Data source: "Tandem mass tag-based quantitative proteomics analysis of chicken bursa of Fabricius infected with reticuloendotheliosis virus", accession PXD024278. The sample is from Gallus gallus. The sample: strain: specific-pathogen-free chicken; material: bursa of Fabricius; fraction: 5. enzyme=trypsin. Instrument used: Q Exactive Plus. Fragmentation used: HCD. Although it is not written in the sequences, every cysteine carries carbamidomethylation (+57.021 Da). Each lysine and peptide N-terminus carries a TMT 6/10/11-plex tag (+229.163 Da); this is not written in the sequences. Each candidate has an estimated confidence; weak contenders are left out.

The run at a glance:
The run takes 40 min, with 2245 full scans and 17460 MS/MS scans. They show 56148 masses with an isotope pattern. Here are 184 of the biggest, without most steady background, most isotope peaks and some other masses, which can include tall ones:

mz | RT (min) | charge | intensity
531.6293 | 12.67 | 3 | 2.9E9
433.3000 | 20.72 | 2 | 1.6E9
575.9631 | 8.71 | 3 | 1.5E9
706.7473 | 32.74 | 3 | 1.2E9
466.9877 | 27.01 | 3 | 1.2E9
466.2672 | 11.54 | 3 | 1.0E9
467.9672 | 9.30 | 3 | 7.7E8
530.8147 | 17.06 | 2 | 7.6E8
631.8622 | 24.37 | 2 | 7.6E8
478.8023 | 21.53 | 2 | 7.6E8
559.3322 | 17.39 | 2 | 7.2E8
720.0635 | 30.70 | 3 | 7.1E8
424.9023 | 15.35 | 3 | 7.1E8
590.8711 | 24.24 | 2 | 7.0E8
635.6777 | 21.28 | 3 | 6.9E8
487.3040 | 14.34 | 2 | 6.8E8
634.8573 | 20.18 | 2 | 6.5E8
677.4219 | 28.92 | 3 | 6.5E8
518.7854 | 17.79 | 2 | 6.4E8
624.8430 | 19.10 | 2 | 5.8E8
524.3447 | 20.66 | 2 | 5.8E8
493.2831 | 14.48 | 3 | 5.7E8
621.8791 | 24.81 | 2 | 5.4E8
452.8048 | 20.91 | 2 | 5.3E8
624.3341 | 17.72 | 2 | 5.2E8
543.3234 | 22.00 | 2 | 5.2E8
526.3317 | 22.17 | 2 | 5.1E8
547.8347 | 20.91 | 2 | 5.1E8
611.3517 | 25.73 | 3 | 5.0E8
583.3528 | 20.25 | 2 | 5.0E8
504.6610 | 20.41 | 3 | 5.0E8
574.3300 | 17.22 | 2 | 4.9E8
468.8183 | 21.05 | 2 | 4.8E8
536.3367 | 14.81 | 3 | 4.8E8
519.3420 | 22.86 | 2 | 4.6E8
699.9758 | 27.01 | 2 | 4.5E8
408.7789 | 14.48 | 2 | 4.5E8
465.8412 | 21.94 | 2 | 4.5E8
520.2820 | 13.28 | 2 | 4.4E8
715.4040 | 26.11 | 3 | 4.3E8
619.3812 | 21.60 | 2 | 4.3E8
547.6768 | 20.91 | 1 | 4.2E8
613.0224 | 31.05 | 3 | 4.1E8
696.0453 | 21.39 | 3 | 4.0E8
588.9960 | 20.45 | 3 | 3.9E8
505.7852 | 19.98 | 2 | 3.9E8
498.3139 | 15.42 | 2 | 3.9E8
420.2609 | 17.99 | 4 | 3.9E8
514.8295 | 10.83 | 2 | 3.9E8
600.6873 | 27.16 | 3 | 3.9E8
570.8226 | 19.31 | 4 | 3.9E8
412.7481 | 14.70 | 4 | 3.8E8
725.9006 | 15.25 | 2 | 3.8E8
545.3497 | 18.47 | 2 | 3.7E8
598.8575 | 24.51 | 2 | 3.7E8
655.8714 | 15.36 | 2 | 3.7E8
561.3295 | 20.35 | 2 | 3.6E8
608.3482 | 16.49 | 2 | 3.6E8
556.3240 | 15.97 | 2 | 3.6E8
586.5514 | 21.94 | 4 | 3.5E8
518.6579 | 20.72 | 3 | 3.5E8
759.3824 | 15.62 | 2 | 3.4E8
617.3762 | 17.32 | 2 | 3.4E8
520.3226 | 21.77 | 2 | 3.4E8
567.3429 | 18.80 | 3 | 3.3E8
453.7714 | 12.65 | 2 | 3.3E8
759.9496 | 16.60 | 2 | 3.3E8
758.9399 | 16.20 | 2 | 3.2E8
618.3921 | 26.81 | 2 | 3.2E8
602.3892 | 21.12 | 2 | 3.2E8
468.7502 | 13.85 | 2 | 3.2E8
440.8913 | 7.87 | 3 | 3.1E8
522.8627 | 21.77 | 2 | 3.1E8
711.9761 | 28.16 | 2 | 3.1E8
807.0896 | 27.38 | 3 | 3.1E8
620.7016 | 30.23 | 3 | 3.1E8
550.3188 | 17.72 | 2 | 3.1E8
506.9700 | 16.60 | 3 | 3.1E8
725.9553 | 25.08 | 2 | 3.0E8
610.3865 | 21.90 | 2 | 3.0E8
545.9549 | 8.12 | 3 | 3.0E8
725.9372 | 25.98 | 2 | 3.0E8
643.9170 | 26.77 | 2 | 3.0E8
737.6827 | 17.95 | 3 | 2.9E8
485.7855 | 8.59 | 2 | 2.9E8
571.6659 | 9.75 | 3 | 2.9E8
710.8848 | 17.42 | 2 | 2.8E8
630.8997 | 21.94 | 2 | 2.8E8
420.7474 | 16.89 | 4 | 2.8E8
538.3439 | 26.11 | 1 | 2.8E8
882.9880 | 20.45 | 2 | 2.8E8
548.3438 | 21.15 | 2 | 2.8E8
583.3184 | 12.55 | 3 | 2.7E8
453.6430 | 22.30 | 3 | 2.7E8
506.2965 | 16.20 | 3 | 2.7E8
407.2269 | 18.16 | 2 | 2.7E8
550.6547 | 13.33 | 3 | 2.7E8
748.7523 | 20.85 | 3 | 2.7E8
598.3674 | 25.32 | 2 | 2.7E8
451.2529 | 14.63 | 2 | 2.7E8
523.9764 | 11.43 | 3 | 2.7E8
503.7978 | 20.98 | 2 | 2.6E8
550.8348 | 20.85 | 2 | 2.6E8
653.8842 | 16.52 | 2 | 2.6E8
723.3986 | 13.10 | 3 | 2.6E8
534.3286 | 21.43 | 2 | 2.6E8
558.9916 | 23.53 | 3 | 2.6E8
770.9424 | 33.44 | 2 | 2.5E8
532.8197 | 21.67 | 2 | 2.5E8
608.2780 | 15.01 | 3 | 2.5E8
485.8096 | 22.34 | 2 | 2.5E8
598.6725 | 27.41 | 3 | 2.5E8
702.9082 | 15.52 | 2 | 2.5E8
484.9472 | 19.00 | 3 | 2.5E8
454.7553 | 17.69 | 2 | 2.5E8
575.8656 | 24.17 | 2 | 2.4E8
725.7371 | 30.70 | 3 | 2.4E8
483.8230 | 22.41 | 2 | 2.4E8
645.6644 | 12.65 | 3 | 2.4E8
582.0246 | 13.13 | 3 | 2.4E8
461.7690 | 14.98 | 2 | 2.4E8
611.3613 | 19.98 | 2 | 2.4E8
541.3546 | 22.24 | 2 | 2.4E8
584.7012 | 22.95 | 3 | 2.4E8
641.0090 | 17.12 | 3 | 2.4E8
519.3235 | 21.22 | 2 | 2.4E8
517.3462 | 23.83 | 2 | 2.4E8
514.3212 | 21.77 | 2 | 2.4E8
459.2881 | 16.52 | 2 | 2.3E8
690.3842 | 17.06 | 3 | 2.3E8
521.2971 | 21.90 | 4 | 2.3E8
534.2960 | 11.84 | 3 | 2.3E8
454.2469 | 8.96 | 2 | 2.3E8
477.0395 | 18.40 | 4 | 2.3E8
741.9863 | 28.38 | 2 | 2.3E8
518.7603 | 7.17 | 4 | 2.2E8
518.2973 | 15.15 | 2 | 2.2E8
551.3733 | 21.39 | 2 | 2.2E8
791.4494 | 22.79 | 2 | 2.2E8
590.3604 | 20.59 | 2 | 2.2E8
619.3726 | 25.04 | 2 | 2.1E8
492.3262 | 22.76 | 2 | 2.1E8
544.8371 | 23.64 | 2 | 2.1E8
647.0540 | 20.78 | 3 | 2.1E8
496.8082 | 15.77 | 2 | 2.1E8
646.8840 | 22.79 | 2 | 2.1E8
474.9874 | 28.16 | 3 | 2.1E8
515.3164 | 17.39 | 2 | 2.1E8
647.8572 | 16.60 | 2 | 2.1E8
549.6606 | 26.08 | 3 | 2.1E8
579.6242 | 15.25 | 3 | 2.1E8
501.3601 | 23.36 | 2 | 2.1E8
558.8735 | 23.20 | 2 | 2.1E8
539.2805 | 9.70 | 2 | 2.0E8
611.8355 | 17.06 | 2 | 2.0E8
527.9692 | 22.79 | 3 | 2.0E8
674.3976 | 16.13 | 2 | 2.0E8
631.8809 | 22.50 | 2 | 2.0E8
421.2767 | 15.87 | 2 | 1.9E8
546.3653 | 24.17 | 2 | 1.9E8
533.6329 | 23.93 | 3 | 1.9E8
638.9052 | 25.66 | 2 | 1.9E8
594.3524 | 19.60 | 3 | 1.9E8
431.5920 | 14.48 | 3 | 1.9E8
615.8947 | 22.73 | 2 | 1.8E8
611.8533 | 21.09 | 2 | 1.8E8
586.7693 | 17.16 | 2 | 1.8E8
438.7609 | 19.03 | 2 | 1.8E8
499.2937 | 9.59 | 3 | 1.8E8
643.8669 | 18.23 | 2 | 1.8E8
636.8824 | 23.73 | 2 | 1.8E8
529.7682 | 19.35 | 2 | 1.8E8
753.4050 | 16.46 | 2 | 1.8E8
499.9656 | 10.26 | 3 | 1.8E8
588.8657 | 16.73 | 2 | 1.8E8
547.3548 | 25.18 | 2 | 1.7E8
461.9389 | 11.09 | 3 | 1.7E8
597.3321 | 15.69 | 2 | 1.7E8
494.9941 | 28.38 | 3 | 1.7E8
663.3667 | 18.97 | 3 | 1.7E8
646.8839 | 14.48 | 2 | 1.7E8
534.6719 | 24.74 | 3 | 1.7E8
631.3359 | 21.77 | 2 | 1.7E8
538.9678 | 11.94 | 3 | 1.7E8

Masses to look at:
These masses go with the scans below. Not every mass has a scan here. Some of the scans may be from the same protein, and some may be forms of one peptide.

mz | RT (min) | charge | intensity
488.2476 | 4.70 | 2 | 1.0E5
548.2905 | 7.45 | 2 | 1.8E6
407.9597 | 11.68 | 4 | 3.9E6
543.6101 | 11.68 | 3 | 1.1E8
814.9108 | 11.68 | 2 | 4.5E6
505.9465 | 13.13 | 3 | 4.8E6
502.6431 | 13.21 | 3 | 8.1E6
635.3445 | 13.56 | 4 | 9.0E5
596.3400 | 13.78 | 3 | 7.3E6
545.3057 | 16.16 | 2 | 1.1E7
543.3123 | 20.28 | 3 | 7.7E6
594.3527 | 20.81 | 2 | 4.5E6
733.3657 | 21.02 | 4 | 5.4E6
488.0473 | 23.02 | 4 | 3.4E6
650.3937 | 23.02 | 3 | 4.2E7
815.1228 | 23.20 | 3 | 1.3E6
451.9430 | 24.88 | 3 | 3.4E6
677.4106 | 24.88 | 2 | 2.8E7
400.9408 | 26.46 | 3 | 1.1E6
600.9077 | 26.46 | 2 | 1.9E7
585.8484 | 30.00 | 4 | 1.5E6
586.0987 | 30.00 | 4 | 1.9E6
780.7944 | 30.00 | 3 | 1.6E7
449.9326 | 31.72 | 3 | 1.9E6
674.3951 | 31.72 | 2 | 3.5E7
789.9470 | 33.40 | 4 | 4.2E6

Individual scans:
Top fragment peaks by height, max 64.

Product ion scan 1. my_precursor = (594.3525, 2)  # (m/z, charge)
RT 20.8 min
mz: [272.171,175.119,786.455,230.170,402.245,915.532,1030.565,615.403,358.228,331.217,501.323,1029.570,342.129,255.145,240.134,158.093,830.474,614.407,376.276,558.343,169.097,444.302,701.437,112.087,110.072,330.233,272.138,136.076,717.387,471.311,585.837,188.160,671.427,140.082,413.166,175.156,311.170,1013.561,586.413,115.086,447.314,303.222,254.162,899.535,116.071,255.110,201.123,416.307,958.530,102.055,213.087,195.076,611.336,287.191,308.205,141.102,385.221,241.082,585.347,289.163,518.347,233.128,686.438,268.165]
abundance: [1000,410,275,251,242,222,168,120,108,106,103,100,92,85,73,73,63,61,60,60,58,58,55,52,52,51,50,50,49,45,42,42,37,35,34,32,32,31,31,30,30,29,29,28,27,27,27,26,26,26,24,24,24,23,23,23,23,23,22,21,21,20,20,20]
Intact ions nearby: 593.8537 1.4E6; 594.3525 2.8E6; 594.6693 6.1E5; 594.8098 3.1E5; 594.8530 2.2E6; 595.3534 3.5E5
Best match: QLSLDINR (99%)
From: Bromodomain containing 3 (BRD3, E1C8U8)
Fragment matches: y1 (175.119), b5 (786.455), tag ion (230.170), y3 (402.245), b1 (358.228), y1-NH3 (158.093), y7 (830.474), b3 (558.343), Imm-R-NH3 (112.087), a1 (330.233), y2-NH3 (272.138), y6 (717.387), b2 (471.311), prec-NH3^2+ (585.837), b4 (671.427), b6 (899.535), y3-NH3 (385.221), prec-H2O^2+ (585.347), y2 (289.163)

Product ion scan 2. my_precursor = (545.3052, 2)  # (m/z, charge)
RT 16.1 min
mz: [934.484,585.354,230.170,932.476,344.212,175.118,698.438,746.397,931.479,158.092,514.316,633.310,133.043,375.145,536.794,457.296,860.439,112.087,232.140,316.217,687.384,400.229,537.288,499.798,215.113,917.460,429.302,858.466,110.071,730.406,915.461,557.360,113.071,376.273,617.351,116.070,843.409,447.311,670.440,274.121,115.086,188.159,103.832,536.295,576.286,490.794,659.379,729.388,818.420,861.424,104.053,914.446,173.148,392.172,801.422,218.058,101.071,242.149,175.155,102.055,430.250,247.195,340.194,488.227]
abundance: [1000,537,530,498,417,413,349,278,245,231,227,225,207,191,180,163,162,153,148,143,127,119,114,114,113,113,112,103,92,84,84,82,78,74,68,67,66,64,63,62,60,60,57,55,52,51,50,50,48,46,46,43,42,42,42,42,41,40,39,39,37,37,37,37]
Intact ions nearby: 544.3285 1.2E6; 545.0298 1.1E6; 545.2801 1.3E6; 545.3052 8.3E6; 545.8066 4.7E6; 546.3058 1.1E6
Best match: NLGALCGR (99%)
From: Collagen alpha-2(VI) chain (COL6A2, P15988)
Fragment matches: b4 (585.354), tag ion (230.170), b1 (344.212), y1 (175.118), b5 (698.438), y7 (746.397), y1-NH3 (158.092), b3 (514.316), y6 (633.310), Imm-C(cam) (133.043), y3-NH3 (375.145), prec-NH3^2+ (536.794), b2 (457.296), Imm-R-NH3 (112.087), y2 (232.140), a1 (316.217), y2-NH3 (215.113), a2 (429.302), b6 (858.466), a4 (557.360), a5 (670.440), internal LC (274.121), prec-H2O^2+ (536.295), y5 (576.286), y3 (392.172), internal CG (218.058), internal LGA (242.149), y4-NH3 (488.227)
Probably mixed in: VQTEMLGEGSLEHHPGAR (4+), giving y4 (400.229), y5 (537.288), b4 (687.384), b5 (818.420)

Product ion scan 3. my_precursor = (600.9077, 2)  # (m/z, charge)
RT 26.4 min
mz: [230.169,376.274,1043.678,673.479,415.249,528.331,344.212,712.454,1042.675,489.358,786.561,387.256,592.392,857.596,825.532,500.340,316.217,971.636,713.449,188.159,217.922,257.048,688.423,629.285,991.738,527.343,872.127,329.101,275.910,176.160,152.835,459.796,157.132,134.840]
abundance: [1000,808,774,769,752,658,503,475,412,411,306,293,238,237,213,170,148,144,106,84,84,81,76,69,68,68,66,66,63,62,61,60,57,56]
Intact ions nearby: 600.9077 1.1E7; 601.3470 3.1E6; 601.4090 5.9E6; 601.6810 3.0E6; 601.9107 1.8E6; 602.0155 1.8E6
Best match: NAIALLK (98%)
From: Glutaredoxin-1 (GLRX, A0A8V0YB63)
Fragment matches: tag ion (230.169), y1 (376.274), y4 (673.479), b2 (415.249), b3 (528.331), b1 (344.212), b5 (712.454), y2 (489.358), y5 (786.561), a2 (387.256), prec-NH3^2+ (592.392), y6 (857.596), b6 (825.532), a3 (500.340), a1 (316.217)

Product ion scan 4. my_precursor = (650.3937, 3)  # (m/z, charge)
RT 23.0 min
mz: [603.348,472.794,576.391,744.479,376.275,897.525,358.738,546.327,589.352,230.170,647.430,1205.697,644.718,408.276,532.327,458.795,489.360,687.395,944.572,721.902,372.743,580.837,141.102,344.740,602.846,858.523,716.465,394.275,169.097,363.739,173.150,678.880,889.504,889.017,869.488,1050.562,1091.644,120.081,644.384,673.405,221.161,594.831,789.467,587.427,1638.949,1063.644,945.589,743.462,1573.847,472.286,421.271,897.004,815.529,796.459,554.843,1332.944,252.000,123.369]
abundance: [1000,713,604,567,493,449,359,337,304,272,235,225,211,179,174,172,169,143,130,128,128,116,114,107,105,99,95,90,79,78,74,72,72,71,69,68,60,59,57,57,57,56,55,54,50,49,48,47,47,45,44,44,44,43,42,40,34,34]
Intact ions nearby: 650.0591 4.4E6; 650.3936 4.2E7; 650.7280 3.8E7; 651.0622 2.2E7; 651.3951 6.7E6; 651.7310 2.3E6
Best match: KEVEFNPASIK (99%)
From: Myosin light chain 1, cardiac muscle (P02606)
Fragment matches: b6^2+ (603.348), b4^2+ (472.794), y3 (576.391), y5 (744.479), y1 (376.275), b2^2+ (358.738), b5^2+ (546.327), tag ion (230.170), y4 (647.430), b6 (1205.697), prec-NH3^3+ (644.718), b3^2+ (408.276), y2 (489.360), b8^2+ (687.395), b4 (944.572), b9-H2O^2+ (721.902), y5^2+ (372.743), internal PA-CO (141.102), y6 (858.523), b2 (716.465), internal PA (169.097), y5-H2O^2+ (363.739), b8-NH3^2+ (678.880), b5 (1091.644), Imm-F (120.081), prec-H2O^3+ (644.384), b6-NH3^2+ (594.831), b1 (587.427), b3 (815.529)

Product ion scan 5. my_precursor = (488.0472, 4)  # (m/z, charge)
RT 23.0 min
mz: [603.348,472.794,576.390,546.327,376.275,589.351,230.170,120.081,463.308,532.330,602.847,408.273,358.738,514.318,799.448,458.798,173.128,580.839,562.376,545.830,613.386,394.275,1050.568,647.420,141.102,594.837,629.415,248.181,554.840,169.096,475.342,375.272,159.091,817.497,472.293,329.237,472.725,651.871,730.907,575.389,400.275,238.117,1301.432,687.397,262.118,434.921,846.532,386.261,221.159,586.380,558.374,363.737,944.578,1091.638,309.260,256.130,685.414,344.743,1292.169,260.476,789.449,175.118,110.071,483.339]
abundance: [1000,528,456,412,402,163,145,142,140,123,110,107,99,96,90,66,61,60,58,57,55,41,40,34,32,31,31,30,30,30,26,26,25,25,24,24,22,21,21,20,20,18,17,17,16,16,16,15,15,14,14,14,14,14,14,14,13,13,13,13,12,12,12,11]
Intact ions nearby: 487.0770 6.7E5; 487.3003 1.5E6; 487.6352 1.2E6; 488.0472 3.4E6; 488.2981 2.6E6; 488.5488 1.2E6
The same neutral mass as scan 4, in a different charge state and at about the same time. Recurring here: that scan's b4^2+, b5, b5^2+, b6^2+, b8^2+, y1, y3 and y4.
Best match: KEVEFNPASIK (99%)
From: Myosin light chain 1, cardiac muscle (P02606)
Fragment matches: b6^2+ (603.348), b4^2+ (472.794), y3 (576.390), b5^2+ (546.327), y1 (376.275), tag ion (230.170), Imm-F (120.081), b3^2+ (408.273), b2^2+ (358.738), y4 (647.420), internal PA-CO (141.102), b6-NH3^2+ (594.837), y4-H2O (629.415), internal PA (169.096), b7^2+ (651.871), b9^2+ (730.907), internal PAS-H2O (238.117), b8^2+ (687.397), internal FN (262.118), y3-H2O (558.374), y5-H2O^2+ (363.737), b4 (944.578), b5 (1091.638), internal PAS (256.130)

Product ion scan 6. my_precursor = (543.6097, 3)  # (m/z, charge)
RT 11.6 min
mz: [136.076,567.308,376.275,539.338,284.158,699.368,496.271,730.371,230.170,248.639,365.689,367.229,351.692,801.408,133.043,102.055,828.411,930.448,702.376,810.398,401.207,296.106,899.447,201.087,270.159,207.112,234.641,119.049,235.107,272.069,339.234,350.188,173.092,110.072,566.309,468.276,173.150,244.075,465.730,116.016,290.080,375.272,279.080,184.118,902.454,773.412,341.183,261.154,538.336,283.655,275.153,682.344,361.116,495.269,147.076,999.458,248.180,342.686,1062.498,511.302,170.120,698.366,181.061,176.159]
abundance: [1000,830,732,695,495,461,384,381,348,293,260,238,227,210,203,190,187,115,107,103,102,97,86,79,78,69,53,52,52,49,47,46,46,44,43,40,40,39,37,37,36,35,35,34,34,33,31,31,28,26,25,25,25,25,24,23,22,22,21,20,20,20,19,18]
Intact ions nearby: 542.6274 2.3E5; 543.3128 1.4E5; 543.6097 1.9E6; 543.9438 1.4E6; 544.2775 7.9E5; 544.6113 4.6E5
Best match: HEAYAECYK (99%)
From: Collagen alpha-2(VI) chain (COL6A2, P15988)
Fragment matches: Imm-Y (136.076), b3 (567.308), y1 (376.275), y2 (539.338), b3^2+ (284.158), y3 (699.368), b2 (496.271), b4 (730.371), tag ion (230.170), b2^2+ (248.639), b4^2+ (365.689), b1 (367.229), b5 (801.408), Imm-C(cam) (133.043), Imm-E (102.055), y4 (828.411), b6 (930.448), a4 (702.376), y4-H2O (810.398), b5^2+ (401.207), y5 (899.447), internal EA (201.087), internal AY-CO (207.112), internal AY (235.107), internal EC-H2O (272.069), a1 (339.234), y3^2+ (350.188), internal EA-CO (173.092), Imm-H (110.072), a2 (468.276), b6^2+ (465.730), internal EC (290.080), b1^2+ (184.118), a6 (902.454), a5 (773.412), b3-H2O^2+ (275.153), y3-NH3 (682.344), internal AEC (361.116)

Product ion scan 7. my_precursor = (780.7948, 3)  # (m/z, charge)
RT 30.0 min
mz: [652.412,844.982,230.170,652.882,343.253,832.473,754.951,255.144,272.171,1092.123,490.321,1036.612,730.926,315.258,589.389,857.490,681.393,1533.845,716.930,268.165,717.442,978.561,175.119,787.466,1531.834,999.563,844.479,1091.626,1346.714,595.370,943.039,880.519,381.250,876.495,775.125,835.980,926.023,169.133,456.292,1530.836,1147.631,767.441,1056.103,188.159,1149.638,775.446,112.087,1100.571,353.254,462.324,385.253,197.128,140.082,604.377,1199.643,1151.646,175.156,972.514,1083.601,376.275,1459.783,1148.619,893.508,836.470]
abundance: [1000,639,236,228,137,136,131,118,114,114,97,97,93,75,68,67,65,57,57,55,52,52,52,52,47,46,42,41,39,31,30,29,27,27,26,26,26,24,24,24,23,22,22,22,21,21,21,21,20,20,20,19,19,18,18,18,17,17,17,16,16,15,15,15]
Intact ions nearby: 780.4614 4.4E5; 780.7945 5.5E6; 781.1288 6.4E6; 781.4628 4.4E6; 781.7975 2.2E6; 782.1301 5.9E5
Best match: LFVQDKDGVLDPVAIPR (99%)
From: NADH dehydrogenase [ubiquinone] 1 alpha subcomplex subunit 10, mitochondrial (NDUFA10, A0A8V0YLT3)
Fragment matches: y6 (652.412), b11^2+ (844.982), tag ion (230.170), b7^2+ (652.882), b1 (343.253), b5 (832.473), y12^2+ (754.951), y2-NH3 (255.144), y2 (272.171), b2 (490.321), y10 (1036.612), b9^2+ (730.926), a1 (315.258), b3 (589.389), b8^2+ (681.393), internal PVA (268.165), b4 (717.442), b14^2+ (978.561), y1 (175.119), b10^2+ (787.466), y16^2+ (999.563), b6^2+ (595.370), b13^2+ (943.039), y8 (880.519), internal PVAI (381.250), y14^2+ (876.495), b11-H2O^2+ (835.980), y15^2+ (926.023), internal PV-CO (169.133), y4 (456.292), y7 (767.441), Imm-R-NH3 (112.087), a2 (462.324), y3 (385.253), internal PV (197.128), y11 (1151.646), b12^2+ (893.508), b11-NH3^2+ (836.470)

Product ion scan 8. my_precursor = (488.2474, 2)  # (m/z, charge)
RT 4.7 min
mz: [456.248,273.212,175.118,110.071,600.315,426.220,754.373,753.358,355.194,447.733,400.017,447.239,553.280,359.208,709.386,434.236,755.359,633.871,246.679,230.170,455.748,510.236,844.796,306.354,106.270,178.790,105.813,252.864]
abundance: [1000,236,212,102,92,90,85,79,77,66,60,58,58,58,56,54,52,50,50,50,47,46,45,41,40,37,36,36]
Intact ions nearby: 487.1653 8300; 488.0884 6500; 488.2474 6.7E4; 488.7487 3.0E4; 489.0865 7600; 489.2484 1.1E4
Best match: not identified

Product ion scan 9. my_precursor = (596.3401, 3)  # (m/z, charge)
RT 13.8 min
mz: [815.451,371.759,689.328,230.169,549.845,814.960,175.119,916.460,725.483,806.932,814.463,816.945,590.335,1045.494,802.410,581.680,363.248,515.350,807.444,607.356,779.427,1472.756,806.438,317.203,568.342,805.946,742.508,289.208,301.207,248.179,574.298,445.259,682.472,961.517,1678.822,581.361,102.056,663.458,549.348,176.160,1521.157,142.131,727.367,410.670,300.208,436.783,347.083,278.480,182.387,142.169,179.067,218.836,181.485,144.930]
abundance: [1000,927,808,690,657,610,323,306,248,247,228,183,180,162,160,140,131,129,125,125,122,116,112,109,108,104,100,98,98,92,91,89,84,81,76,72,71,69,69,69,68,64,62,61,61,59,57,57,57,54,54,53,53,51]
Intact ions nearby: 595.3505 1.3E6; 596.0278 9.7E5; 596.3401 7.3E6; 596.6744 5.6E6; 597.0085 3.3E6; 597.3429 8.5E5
Best match: SQEDLNEPIKR (99%)
From: Cytoplasmic linker associated protein 1 (CLASP1, A0A8V0ZK62)
Fragment matches: y4^2+ (371.759), b4 (689.328), tag ion (230.169), y7^2+ (549.845), y1 (175.119), b6 (916.460), y4-NH3 (725.483), prec-H2O^3+ (590.335), b7 (1045.494), b5 (802.410), y4-NH3^2+ (363.248), y2-NH3 (515.350), y8^2+ (607.356), b1 (317.203), y4 (742.508), a1 (289.208), b3 (574.298), b2 (445.259), Imm-E (102.056)

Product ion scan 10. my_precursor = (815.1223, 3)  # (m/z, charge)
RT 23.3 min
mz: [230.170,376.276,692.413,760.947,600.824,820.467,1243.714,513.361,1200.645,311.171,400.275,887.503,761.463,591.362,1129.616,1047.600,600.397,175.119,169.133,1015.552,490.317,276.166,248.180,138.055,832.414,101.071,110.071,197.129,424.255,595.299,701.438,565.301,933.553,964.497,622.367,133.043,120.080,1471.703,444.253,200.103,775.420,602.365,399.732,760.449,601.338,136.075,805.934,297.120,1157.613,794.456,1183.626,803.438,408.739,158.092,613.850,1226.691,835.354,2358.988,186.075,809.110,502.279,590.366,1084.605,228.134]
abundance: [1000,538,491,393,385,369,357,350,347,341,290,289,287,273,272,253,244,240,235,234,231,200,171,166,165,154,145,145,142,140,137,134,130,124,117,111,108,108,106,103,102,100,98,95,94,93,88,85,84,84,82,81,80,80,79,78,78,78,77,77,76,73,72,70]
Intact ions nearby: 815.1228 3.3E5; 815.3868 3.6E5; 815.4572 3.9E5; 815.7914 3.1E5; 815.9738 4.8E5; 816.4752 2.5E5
Best match: AVLSTDAQNAPVNLQTTNK (99%)
From: PHD finger protein 21A (PHF21A, F1NP02)
Fragment matches: tag ion (230.170), y1 (376.276), y4 (692.413), y5 (820.467), y9 (1243.714), b3 (513.361), b10 (1200.645), internal PVN (311.171), b2 (400.275), b7 (887.503), y3 (591.362), b9 (1129.616), y7 (1047.600), b4 (600.397), internal PV-CO (169.133), b8 (1015.552), y2 (490.317), Imm-Q (101.071), internal PV (197.129), internal PVNL (424.255), b5 (701.438), y6 (933.553), y9^2+ (622.367), internal AQ (200.103), y13-NH3^2+ (805.934), b10-NH3 (1183.626), y5-NH3 (803.438), y9-NH3^2+ (613.850), y9-NH3 (1226.691), prec-H2O^3+ (809.110), internal NL (228.134)

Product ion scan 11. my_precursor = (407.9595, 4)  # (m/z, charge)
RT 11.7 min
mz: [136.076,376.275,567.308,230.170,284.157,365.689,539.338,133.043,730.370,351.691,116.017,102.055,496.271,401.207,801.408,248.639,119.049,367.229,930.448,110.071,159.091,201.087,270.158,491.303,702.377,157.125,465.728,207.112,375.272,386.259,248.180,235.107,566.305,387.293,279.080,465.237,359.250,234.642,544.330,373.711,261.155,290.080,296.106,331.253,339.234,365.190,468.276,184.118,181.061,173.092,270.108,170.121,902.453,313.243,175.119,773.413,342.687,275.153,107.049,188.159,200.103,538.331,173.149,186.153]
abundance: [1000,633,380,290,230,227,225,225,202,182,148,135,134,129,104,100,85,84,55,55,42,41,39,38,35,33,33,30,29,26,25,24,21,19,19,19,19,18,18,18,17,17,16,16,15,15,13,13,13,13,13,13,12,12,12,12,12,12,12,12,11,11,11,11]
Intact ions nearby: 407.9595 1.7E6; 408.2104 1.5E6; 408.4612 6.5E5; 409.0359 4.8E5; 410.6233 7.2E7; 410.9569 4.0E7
Same neutral mass as scan 6, in a different charge state and at about the same time. Shared peaks include that scan's b4, b4^2+, b5, b5^2+, b6, b6^2+, y1 and y2.
Best match: HEAYAECYK (99%)
From: Collagen alpha-2(VI) chain (COL6A2, P15988)
Fragment matches: Imm-Y (136.076), y1 (376.275), b3 (567.308), tag ion (230.170), b3^2+ (284.157), b4^2+ (365.689), y2 (539.338), Imm-C(cam) (133.043), b4 (730.370), Imm-E (102.055), b2 (496.271), b5^2+ (401.207), b5 (801.408), b2^2+ (248.639), b1 (367.229), b6 (930.448), Imm-H (110.071), internal EA (201.087), a4 (702.377), b6^2+ (465.728), internal AY-CO (207.112), internal AY (235.107), y1-NH3 (359.250), internal EC (290.080), a1 (339.234), a2 (468.276), b1^2+ (184.118), internal EA-CO (173.092), a6 (902.453), a5 (773.413), b3-H2O^2+ (275.153)

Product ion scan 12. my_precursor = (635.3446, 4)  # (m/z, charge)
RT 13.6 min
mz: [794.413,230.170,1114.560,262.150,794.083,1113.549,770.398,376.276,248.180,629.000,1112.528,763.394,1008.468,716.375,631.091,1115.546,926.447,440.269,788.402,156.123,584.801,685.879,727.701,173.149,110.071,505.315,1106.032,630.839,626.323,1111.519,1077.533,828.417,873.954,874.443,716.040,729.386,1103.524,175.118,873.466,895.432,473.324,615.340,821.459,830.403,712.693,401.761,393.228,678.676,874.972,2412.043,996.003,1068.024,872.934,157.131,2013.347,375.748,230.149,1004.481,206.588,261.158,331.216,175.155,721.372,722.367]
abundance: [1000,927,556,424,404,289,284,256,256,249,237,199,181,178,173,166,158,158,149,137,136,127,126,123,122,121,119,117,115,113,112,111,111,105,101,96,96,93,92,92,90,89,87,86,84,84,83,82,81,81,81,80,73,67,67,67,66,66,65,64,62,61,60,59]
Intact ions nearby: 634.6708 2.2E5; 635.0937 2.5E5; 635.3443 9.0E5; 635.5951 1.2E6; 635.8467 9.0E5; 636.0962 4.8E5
Best match: YKECESKYEEEK (90%)
From: BICD cargo adaptor 2 (BICD2, E1C2N3)
Fragment matches: tag ion (230.170), y1 (376.276), y4 (763.394), y11^3+ iso1 (716.375), prec-NH3^4+ (631.091), y5 (926.447), b3^2+ (440.269), b5^2+ (584.801), y7^2+ (685.879), y2 (505.315), prec-H2O^4+ (630.839), y11^3+ (716.040), y9^2+ (830.403), b1 (393.228), b10^3+ (678.676), b2^2+ (375.748)

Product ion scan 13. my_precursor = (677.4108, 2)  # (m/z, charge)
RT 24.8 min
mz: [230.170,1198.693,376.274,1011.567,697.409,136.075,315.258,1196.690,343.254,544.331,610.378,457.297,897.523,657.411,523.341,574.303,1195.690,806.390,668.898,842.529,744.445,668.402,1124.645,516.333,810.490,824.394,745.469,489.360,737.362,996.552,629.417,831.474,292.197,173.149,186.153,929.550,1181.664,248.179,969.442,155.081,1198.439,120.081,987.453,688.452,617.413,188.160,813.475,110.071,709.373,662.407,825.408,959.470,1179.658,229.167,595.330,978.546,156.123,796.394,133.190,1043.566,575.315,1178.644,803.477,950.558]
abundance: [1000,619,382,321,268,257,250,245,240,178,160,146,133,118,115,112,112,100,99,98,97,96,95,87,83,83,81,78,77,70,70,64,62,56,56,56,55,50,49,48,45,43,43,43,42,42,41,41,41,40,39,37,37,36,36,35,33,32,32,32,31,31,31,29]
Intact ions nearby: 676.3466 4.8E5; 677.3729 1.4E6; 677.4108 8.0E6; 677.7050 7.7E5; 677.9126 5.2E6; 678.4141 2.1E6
Best match: INSLSSFK (99%)
From: Collagen alpha-2(VI) chain (COL6A2, P15988)
Fragment matches: tag ion (230.170), y1 (376.274), y7 (1011.567), y4 (697.409), a1 (315.258), b1 (343.254), b3 (544.331), y3 (610.378), b2 (457.297), y6 (897.523), b4 (657.411), y2 (523.341), prec-NH3^2+ (668.898), b5 (744.445), prec-H2O^2+ (668.402), a3 (516.333), y5 (810.490), a4 (629.417), b6 (831.474), Imm-F (120.081), b6-H2O (813.475), b7 (978.546), a6 (803.477)

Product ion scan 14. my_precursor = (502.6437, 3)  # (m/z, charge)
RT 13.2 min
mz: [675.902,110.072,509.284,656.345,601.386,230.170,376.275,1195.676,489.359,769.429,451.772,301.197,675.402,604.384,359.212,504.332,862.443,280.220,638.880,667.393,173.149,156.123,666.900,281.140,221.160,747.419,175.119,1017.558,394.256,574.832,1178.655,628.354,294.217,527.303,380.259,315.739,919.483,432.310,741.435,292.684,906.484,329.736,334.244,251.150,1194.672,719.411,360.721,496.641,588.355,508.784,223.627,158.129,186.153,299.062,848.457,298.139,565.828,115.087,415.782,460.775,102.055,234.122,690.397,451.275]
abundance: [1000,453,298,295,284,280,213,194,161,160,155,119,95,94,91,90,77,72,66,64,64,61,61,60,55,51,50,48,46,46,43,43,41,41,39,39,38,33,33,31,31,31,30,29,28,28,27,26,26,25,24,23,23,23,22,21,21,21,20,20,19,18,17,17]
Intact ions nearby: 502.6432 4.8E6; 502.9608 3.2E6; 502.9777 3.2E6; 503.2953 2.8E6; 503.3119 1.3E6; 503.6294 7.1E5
Best match: KAEDDLK (99%)
From: Troponin T, fast skeletal muscle isoforms (TNNT3, P12620)
Fragment matches: b5^2+ (509.284), tag ion (230.170), y1 (376.275), y2 (489.359), b4^2+ (451.772), y3 (604.384), b5 (1017.558), b3^2+ (394.256), b1^2+ (294.217), y6 (919.483), b2^2+ (329.736), y4 (719.411), prec-H2O^3+ (496.641), y5 (848.457), b6^2+ (565.828), Imm-E (102.055)
Probably mixed in: EPAELHPQK (3+), giving y2 (504.332), b3 (527.303), y3 (601.386), b4 (656.345), b5 (769.429), b6 (906.484)

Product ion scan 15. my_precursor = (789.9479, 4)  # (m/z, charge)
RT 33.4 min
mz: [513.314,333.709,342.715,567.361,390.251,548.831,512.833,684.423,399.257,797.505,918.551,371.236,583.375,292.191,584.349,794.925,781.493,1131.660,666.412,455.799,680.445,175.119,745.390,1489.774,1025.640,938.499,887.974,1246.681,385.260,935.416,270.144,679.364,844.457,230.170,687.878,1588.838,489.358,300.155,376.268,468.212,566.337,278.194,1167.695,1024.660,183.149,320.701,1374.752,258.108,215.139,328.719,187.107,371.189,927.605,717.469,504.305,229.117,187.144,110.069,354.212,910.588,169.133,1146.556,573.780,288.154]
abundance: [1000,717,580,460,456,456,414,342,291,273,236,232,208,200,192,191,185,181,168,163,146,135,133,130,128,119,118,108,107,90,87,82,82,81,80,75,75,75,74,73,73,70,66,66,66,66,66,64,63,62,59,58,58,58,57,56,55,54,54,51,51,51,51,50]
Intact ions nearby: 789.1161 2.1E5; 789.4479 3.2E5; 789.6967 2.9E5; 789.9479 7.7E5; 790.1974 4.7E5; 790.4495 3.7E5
Best match: none found

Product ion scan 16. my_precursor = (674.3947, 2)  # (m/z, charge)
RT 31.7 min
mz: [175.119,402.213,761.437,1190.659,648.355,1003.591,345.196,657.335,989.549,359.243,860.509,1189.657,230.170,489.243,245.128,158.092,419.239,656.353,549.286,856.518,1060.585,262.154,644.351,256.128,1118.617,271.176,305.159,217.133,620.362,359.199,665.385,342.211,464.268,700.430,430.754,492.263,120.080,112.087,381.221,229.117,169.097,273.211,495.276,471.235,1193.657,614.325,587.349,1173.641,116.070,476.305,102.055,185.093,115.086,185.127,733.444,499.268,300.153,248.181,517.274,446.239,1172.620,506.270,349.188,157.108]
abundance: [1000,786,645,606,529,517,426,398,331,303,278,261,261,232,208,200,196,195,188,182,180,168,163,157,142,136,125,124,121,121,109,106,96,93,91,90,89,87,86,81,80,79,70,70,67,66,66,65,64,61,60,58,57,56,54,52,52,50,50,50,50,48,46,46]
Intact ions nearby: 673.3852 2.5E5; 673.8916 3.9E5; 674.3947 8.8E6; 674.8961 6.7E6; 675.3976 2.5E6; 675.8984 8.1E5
Best match: DFGVIVEALR (99%)
From: Sjogren syndrome antigen B (SSB, A0A8V0ZTE2)
Fragment matches: y1 (175.119), b5 (761.437), b4 (648.355), y9 (1003.591), b1 (345.196), b7 (989.549), y3 (359.243), b6 (860.509), tag ion (230.170), y1-NH3 (158.092), b3 (549.286), y8 (856.518), b8 (1060.585), y2-NH3 (271.176), a4 (620.362), prec-H2O^2+ (665.385), y3-NH3 (342.211), a2 (464.268), y6 (700.430), b2 (492.263), Imm-F (120.080), Imm-R-NH3 (112.087), internal VE (229.117), y5 (587.349), Imm-E (102.055), internal AL (185.127), a5 (733.444), internal VEA (300.153), y1-H2O (157.108)

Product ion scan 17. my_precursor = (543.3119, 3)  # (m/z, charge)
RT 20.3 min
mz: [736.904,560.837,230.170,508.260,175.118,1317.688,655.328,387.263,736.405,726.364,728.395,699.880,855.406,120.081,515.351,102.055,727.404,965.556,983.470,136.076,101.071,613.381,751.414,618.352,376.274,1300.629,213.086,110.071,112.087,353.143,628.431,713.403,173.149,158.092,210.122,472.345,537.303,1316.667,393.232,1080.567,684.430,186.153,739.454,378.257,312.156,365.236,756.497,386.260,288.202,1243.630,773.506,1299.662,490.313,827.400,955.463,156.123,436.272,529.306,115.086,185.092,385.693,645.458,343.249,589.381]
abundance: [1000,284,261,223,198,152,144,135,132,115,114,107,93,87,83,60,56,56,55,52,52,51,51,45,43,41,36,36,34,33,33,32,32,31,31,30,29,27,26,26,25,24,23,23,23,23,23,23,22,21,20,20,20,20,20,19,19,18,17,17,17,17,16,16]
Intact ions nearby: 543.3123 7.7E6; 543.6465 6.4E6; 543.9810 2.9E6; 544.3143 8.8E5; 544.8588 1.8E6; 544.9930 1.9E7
Best match: YDFAEQIKR (99%)
From: Troponin T, fast skeletal muscle isoforms (TNNT3, P12620)
Fragment matches: y7^2+ (560.837), tag ion (230.170), b2 (508.260), y1 (175.118), b3 (655.328), y4^2+ (387.263), b4 (726.364), b5 (855.406), Imm-F (120.081), y2-NH3 (515.351), Imm-E (102.055), b8^2+ (727.404), b6 (983.470), Imm-Y (136.076), Imm-Q (101.071), y8^2+ (618.352), Imm-R-NH3 (112.087), y3-NH3 (628.431), y1-NH3 (158.092), prec-H2O^3+ (537.303), b1 (393.232), a1 (365.236), y4-NH3 (756.497), a6 (955.463), y3 (645.458)

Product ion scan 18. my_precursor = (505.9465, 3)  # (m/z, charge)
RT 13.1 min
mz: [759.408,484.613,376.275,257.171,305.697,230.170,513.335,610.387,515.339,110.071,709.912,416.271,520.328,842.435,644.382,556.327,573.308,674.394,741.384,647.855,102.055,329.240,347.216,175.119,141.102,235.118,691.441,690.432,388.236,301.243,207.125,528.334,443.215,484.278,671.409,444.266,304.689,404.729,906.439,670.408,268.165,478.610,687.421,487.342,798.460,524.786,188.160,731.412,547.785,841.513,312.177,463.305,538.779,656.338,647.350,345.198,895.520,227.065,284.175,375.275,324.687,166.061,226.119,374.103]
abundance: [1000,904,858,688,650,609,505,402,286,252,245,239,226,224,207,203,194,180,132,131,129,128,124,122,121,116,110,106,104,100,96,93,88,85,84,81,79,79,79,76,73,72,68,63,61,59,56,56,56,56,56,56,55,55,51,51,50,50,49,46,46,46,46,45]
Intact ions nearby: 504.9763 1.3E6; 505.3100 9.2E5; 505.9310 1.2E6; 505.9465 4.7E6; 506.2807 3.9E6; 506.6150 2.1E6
Best match: VSVEDM[Oxidation]PHK (99%)
From: Tubulointerstitial nephritis antigen like 1 (TINAGL1, A0A8V0YZT4)
Fragment matches: b5 (759.408), prec-CH4SO^3+ (484.613), y1 (376.275), y2^2+ (257.171), y3^2+ (305.697), tag ion (230.170), y2 (513.335), y3 (610.387), b3 (515.339), Imm-H (110.071), b2 (416.271), b4 (644.382), Imm-E (102.055), b1 (329.240), internal PH (235.118), a1 (301.243), internal PH-CO (207.125), b6 (906.439), a3 (487.342), a5 (731.412)
Probably mixed in: DVETTGQIMHR (3+), giving y1 (175.119), y2 (312.177), y3 (443.215), b2 (444.266), b3 (573.308), y6 (741.384), y7 (842.435)

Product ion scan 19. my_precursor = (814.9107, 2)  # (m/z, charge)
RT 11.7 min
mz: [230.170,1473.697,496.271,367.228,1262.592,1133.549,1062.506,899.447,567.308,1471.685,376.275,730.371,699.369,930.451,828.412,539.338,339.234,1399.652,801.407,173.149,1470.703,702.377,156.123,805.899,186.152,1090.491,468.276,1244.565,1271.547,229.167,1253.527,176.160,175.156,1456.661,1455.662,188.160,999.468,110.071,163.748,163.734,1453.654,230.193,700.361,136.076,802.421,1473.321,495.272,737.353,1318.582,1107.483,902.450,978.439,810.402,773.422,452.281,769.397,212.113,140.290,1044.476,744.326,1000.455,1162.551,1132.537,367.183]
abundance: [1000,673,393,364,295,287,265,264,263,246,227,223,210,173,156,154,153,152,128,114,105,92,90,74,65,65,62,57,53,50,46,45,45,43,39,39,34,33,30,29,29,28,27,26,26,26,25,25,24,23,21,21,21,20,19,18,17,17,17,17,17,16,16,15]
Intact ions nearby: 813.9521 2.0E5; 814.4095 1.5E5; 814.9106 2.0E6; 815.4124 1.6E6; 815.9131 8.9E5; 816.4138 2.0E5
The same neutral mass as scan 6, at another charge and at about the same time. Recurring here: scan 6's b4, b5, b6, y1, y2, y3, y4 and y5.
Best match: HEAYAECYK (99%)
From: Collagen alpha-2(VI) chain (COL6A2, P15988)
Fragment matches: tag ion (230.170), b2 (496.271), b1 (367.228), y8 (1262.592), y7 (1133.549), y6 (1062.506), y5 (899.447), b3 (567.308), y1 (376.275), b4 (730.371), y3 (699.369), b6 (930.451), y4 (828.412), y2 (539.338), a1 (339.234), b5 (801.407), a4 (702.377), prec-H2O^2+ (805.899), a2 (468.276), Imm-H (110.071), Imm-Y (136.076), a6 (902.450), y4-H2O (810.402)

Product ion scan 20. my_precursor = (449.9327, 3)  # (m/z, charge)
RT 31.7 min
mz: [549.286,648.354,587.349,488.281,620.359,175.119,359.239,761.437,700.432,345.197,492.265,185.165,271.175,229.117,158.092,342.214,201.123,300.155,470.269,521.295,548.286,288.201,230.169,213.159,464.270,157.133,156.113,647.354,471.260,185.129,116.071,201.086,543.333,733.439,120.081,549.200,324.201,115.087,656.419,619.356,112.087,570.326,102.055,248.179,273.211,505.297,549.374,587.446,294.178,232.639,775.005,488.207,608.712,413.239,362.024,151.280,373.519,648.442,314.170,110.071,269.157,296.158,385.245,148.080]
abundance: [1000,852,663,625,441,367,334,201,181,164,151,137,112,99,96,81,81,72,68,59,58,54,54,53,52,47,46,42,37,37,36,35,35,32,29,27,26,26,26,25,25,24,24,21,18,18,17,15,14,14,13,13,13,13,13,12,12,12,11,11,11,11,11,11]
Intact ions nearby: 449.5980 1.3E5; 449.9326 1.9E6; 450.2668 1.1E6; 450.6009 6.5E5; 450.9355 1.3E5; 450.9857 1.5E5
Same neutral mass as scan 16, in a different charge state and at about the same time. Shared peaks include scan 16's b2, b3, b4, b5, y1, y3, y5 and y6.
Best match: DFGVIVEALR (99%)
From: Sjogren syndrome antigen B (SSB, A0A8V0ZTE2)
Fragment matches: b3 (549.286), b4 (648.354), y5 (587.349), y4 (488.281), a4 (620.359), y1 (175.119), y3 (359.239), b5 (761.437), y6 (700.432), b1 (345.197), b2 (492.265), internal VI-CO (185.165), y2-NH3 (271.175), internal VE (229.117), y1-NH3 (158.092), y3-NH3 (342.214), internal VE-CO (201.123), internal VEA (300.155), y4-H2O (470.269), a3 (521.295), y2 (288.201), tag ion (230.169), internal VI (213.159), a2 (464.270), internal AL-CO (157.133), y4-NH3 (471.260), internal AL (185.129), internal EA (201.086), a5 (733.439), Imm-F (120.081), Imm-R-NH3 (112.087), y5-NH3 (570.326), Imm-E (102.055), y5^2+ (294.178), internal IVEA (413.239), internal EAL (314.170), internal EAL-H2O (296.158)

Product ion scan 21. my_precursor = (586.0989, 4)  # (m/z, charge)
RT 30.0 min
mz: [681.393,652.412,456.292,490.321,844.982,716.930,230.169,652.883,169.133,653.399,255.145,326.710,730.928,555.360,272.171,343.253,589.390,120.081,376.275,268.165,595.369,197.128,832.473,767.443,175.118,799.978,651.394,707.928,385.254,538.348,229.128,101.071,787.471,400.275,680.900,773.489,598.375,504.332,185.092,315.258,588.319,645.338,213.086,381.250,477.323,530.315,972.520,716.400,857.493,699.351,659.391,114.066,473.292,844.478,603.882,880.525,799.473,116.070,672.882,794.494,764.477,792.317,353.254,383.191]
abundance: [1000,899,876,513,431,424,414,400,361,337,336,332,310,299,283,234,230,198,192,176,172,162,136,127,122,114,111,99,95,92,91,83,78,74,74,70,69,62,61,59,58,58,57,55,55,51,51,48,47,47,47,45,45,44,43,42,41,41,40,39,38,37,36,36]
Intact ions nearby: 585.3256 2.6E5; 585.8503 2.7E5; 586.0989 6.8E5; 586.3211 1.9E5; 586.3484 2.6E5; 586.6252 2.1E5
Best match: LFVQDKDGVLDPVAIPR as its M+1 isotope (99%)
From: NADH dehydrogenase [ubiquinone] 1 alpha subcomplex subunit 10, mitochondrial (NDUFA10, A0A8V0YLT3)
Fragment matches: b8^2+ (681.393), y6 (652.412), y4 (456.292), b2 (490.321), b11^2+ (844.982), tag ion (230.169), b7^2+ (652.883), internal PV-CO (169.133), y2-NH3 (255.145), y6^2+ (326.710), b9^2+ (730.928), y5 (555.360), y2 (272.171), b1 (343.253), b3 (589.390), Imm-F (120.081), internal PVA (268.165), b6^2+ (595.369), internal PV (197.128), b5 (832.473), y7 (767.443), y1 (175.118), y3 (385.254), Imm-Q (101.071), b10^2+ (787.471), internal DP-CO (185.092), a1 (315.258), internal DKD (588.319), internal DKDG (645.338), internal DP (213.086), internal PVAI (381.250), internal KDG (530.315), internal DK (473.292), y8 (880.525), b8-NH3^2+ (672.882), internal DPVA (383.191)

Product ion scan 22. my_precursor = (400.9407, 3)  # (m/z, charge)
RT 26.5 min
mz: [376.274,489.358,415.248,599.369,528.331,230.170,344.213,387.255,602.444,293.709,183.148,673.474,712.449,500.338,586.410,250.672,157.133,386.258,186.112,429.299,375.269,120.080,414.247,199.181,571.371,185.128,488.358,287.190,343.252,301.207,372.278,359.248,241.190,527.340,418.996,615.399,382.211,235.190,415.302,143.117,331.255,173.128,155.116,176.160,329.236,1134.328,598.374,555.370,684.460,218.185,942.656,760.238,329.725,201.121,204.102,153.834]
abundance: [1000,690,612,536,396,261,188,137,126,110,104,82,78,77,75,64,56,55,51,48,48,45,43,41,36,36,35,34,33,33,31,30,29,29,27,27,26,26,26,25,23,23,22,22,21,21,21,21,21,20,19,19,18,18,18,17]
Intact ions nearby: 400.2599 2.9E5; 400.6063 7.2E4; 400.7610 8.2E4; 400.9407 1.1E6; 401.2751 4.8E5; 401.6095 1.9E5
The same neutral mass as scan 3, in a different charge state and at about the same time. Recurring here: that scan's b1, b2, b3, b5, y1, y2 and y4.
Best match: NAIALLK (99%)
From: Glutaredoxin-1 (GLRX, A0A8V0YB63)
Fragment matches: y1 (376.274), y2 (489.358), b2 (415.248), b4 (599.369), b3 (528.331), tag ion (230.170), b1 (344.213), a2 (387.255), y3 (602.444), y4 (673.474), b5 (712.449), a3 (500.338), internal AI-CO (157.133), y6^2+ (429.299), a4 (571.371), internal AI (185.128), y1-NH3 (359.248), a5 (684.460)

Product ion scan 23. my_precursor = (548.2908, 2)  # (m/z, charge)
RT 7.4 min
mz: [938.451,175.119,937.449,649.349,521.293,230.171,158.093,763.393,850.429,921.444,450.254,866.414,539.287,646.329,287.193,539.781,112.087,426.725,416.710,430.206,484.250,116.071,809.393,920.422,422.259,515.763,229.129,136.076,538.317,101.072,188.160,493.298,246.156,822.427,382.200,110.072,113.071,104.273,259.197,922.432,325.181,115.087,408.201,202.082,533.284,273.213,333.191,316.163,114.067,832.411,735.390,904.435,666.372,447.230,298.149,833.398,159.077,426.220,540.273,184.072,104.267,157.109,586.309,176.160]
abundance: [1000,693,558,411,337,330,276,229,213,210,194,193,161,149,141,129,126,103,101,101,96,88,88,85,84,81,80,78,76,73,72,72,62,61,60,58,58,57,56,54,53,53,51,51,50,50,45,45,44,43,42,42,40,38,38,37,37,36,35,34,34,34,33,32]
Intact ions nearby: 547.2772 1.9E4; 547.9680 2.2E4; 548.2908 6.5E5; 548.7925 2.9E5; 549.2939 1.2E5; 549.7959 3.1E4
Best match: GYAQNSAR (99%)
From: Timeless circadian regulator (TIMELESS, A0A8V0ZW33)
Fragment matches: y1 (175.119), b4 (649.349), b3 (521.293), tag ion (230.171), y1-NH3 (158.093), b5 (763.393), b6 (850.429), b2 (450.254), prec-H2O^2+ (539.287), y6 (646.329), b1 (287.193), prec-NH3^2+ (539.781), Imm-R-NH3 (112.087), y4-NH3 (430.206), y7 (809.393), a2 (422.259), y2-NH3 (229.129), Imm-Y (136.076), Imm-Q (101.072), a3 (493.298), y2 (246.156), a6 (822.427), a1 (259.197), internal NS (202.082), y3 (333.191), y3-NH3 (316.163), b6-H2O (832.411), b7-NH3 (904.435), y4 (447.230), b6-NH3 (833.398), internal SA (159.077), internal NS-H2O (184.072), y1-H2O (157.109)

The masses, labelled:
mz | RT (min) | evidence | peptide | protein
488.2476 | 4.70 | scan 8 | no label | -
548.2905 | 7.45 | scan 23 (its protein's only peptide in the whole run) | GYAQNSAR | TIMELESS (rests on one peptide)
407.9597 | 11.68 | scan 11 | HEAYAECYK | COL6A2
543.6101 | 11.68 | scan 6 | HEAYAECYK | COL6A2
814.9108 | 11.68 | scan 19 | HEAYAECYK | COL6A2
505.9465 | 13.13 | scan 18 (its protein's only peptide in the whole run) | VSVEDM[Oxidation]PHK | TINAGL1 (rests on one peptide)
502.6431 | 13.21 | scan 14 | KAEDDLK | TNNT3
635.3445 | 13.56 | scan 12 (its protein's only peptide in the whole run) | YKECESKYEEEK | BICD2 (rests on one peptide)
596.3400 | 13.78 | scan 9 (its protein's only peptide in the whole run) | SQEDLNEPIKR | CLASP1 (rests on one peptide)
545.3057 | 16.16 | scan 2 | NLGALCGR | COL6A2
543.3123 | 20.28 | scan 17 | YDFAEQIKR | TNNT3
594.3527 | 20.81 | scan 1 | QLSLDINR | BRD3
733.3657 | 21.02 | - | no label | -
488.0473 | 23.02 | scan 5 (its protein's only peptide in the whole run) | KEVEFNPASIK | Myosin light chain 1, cardiac muscle (P02606) (rests on one peptide)
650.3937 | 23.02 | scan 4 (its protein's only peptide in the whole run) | KEVEFNPASIK | Myosin light chain 1, cardiac muscle (P02606) (rests on one peptide)
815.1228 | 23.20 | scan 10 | AVLSTDAQNAPVNLQTTNK | PHF21A
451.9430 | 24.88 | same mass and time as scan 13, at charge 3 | INSLSSFK | COL6A2
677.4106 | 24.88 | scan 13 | INSLSSFK | COL6A2
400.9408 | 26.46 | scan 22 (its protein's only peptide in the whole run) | NAIALLK | GLRX (rests on one peptide)
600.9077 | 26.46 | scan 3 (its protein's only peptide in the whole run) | NAIALLK | GLRX (rests on one peptide)
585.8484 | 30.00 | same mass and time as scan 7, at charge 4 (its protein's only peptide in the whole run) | LFVQDKDGVLDPVAIPR | NDUFA10 (rests on one peptide)
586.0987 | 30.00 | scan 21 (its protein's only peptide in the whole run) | LFVQDKDGVLDPVAIPR as its M+1 isotope | NDUFA10 (rests on one peptide)
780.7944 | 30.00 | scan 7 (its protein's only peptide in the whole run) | LFVQDKDGVLDPVAIPR | NDUFA10 (rests on one peptide)
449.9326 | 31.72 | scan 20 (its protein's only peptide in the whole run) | DFGVIVEALR | SSB (rests on one peptide)
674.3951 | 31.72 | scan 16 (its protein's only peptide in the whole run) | DFGVIVEALR | SSB (rests on one peptide)
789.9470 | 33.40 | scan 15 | no label | -

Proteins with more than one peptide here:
- Scans 2, 6, 11, 13 and 19: 3 peptides of Collagen alpha-2(VI) chain (COL6A2, P15988). These scans cover residues 240-248, 681-688 and 743-750 of its 1022 residues.
- Scans 14 and 17: 2 peptides of Troponin T, fast skeletal muscle isoforms (TNNT3, P12620). These scans cover residues 143-149 and 222-230 of its 263 residues.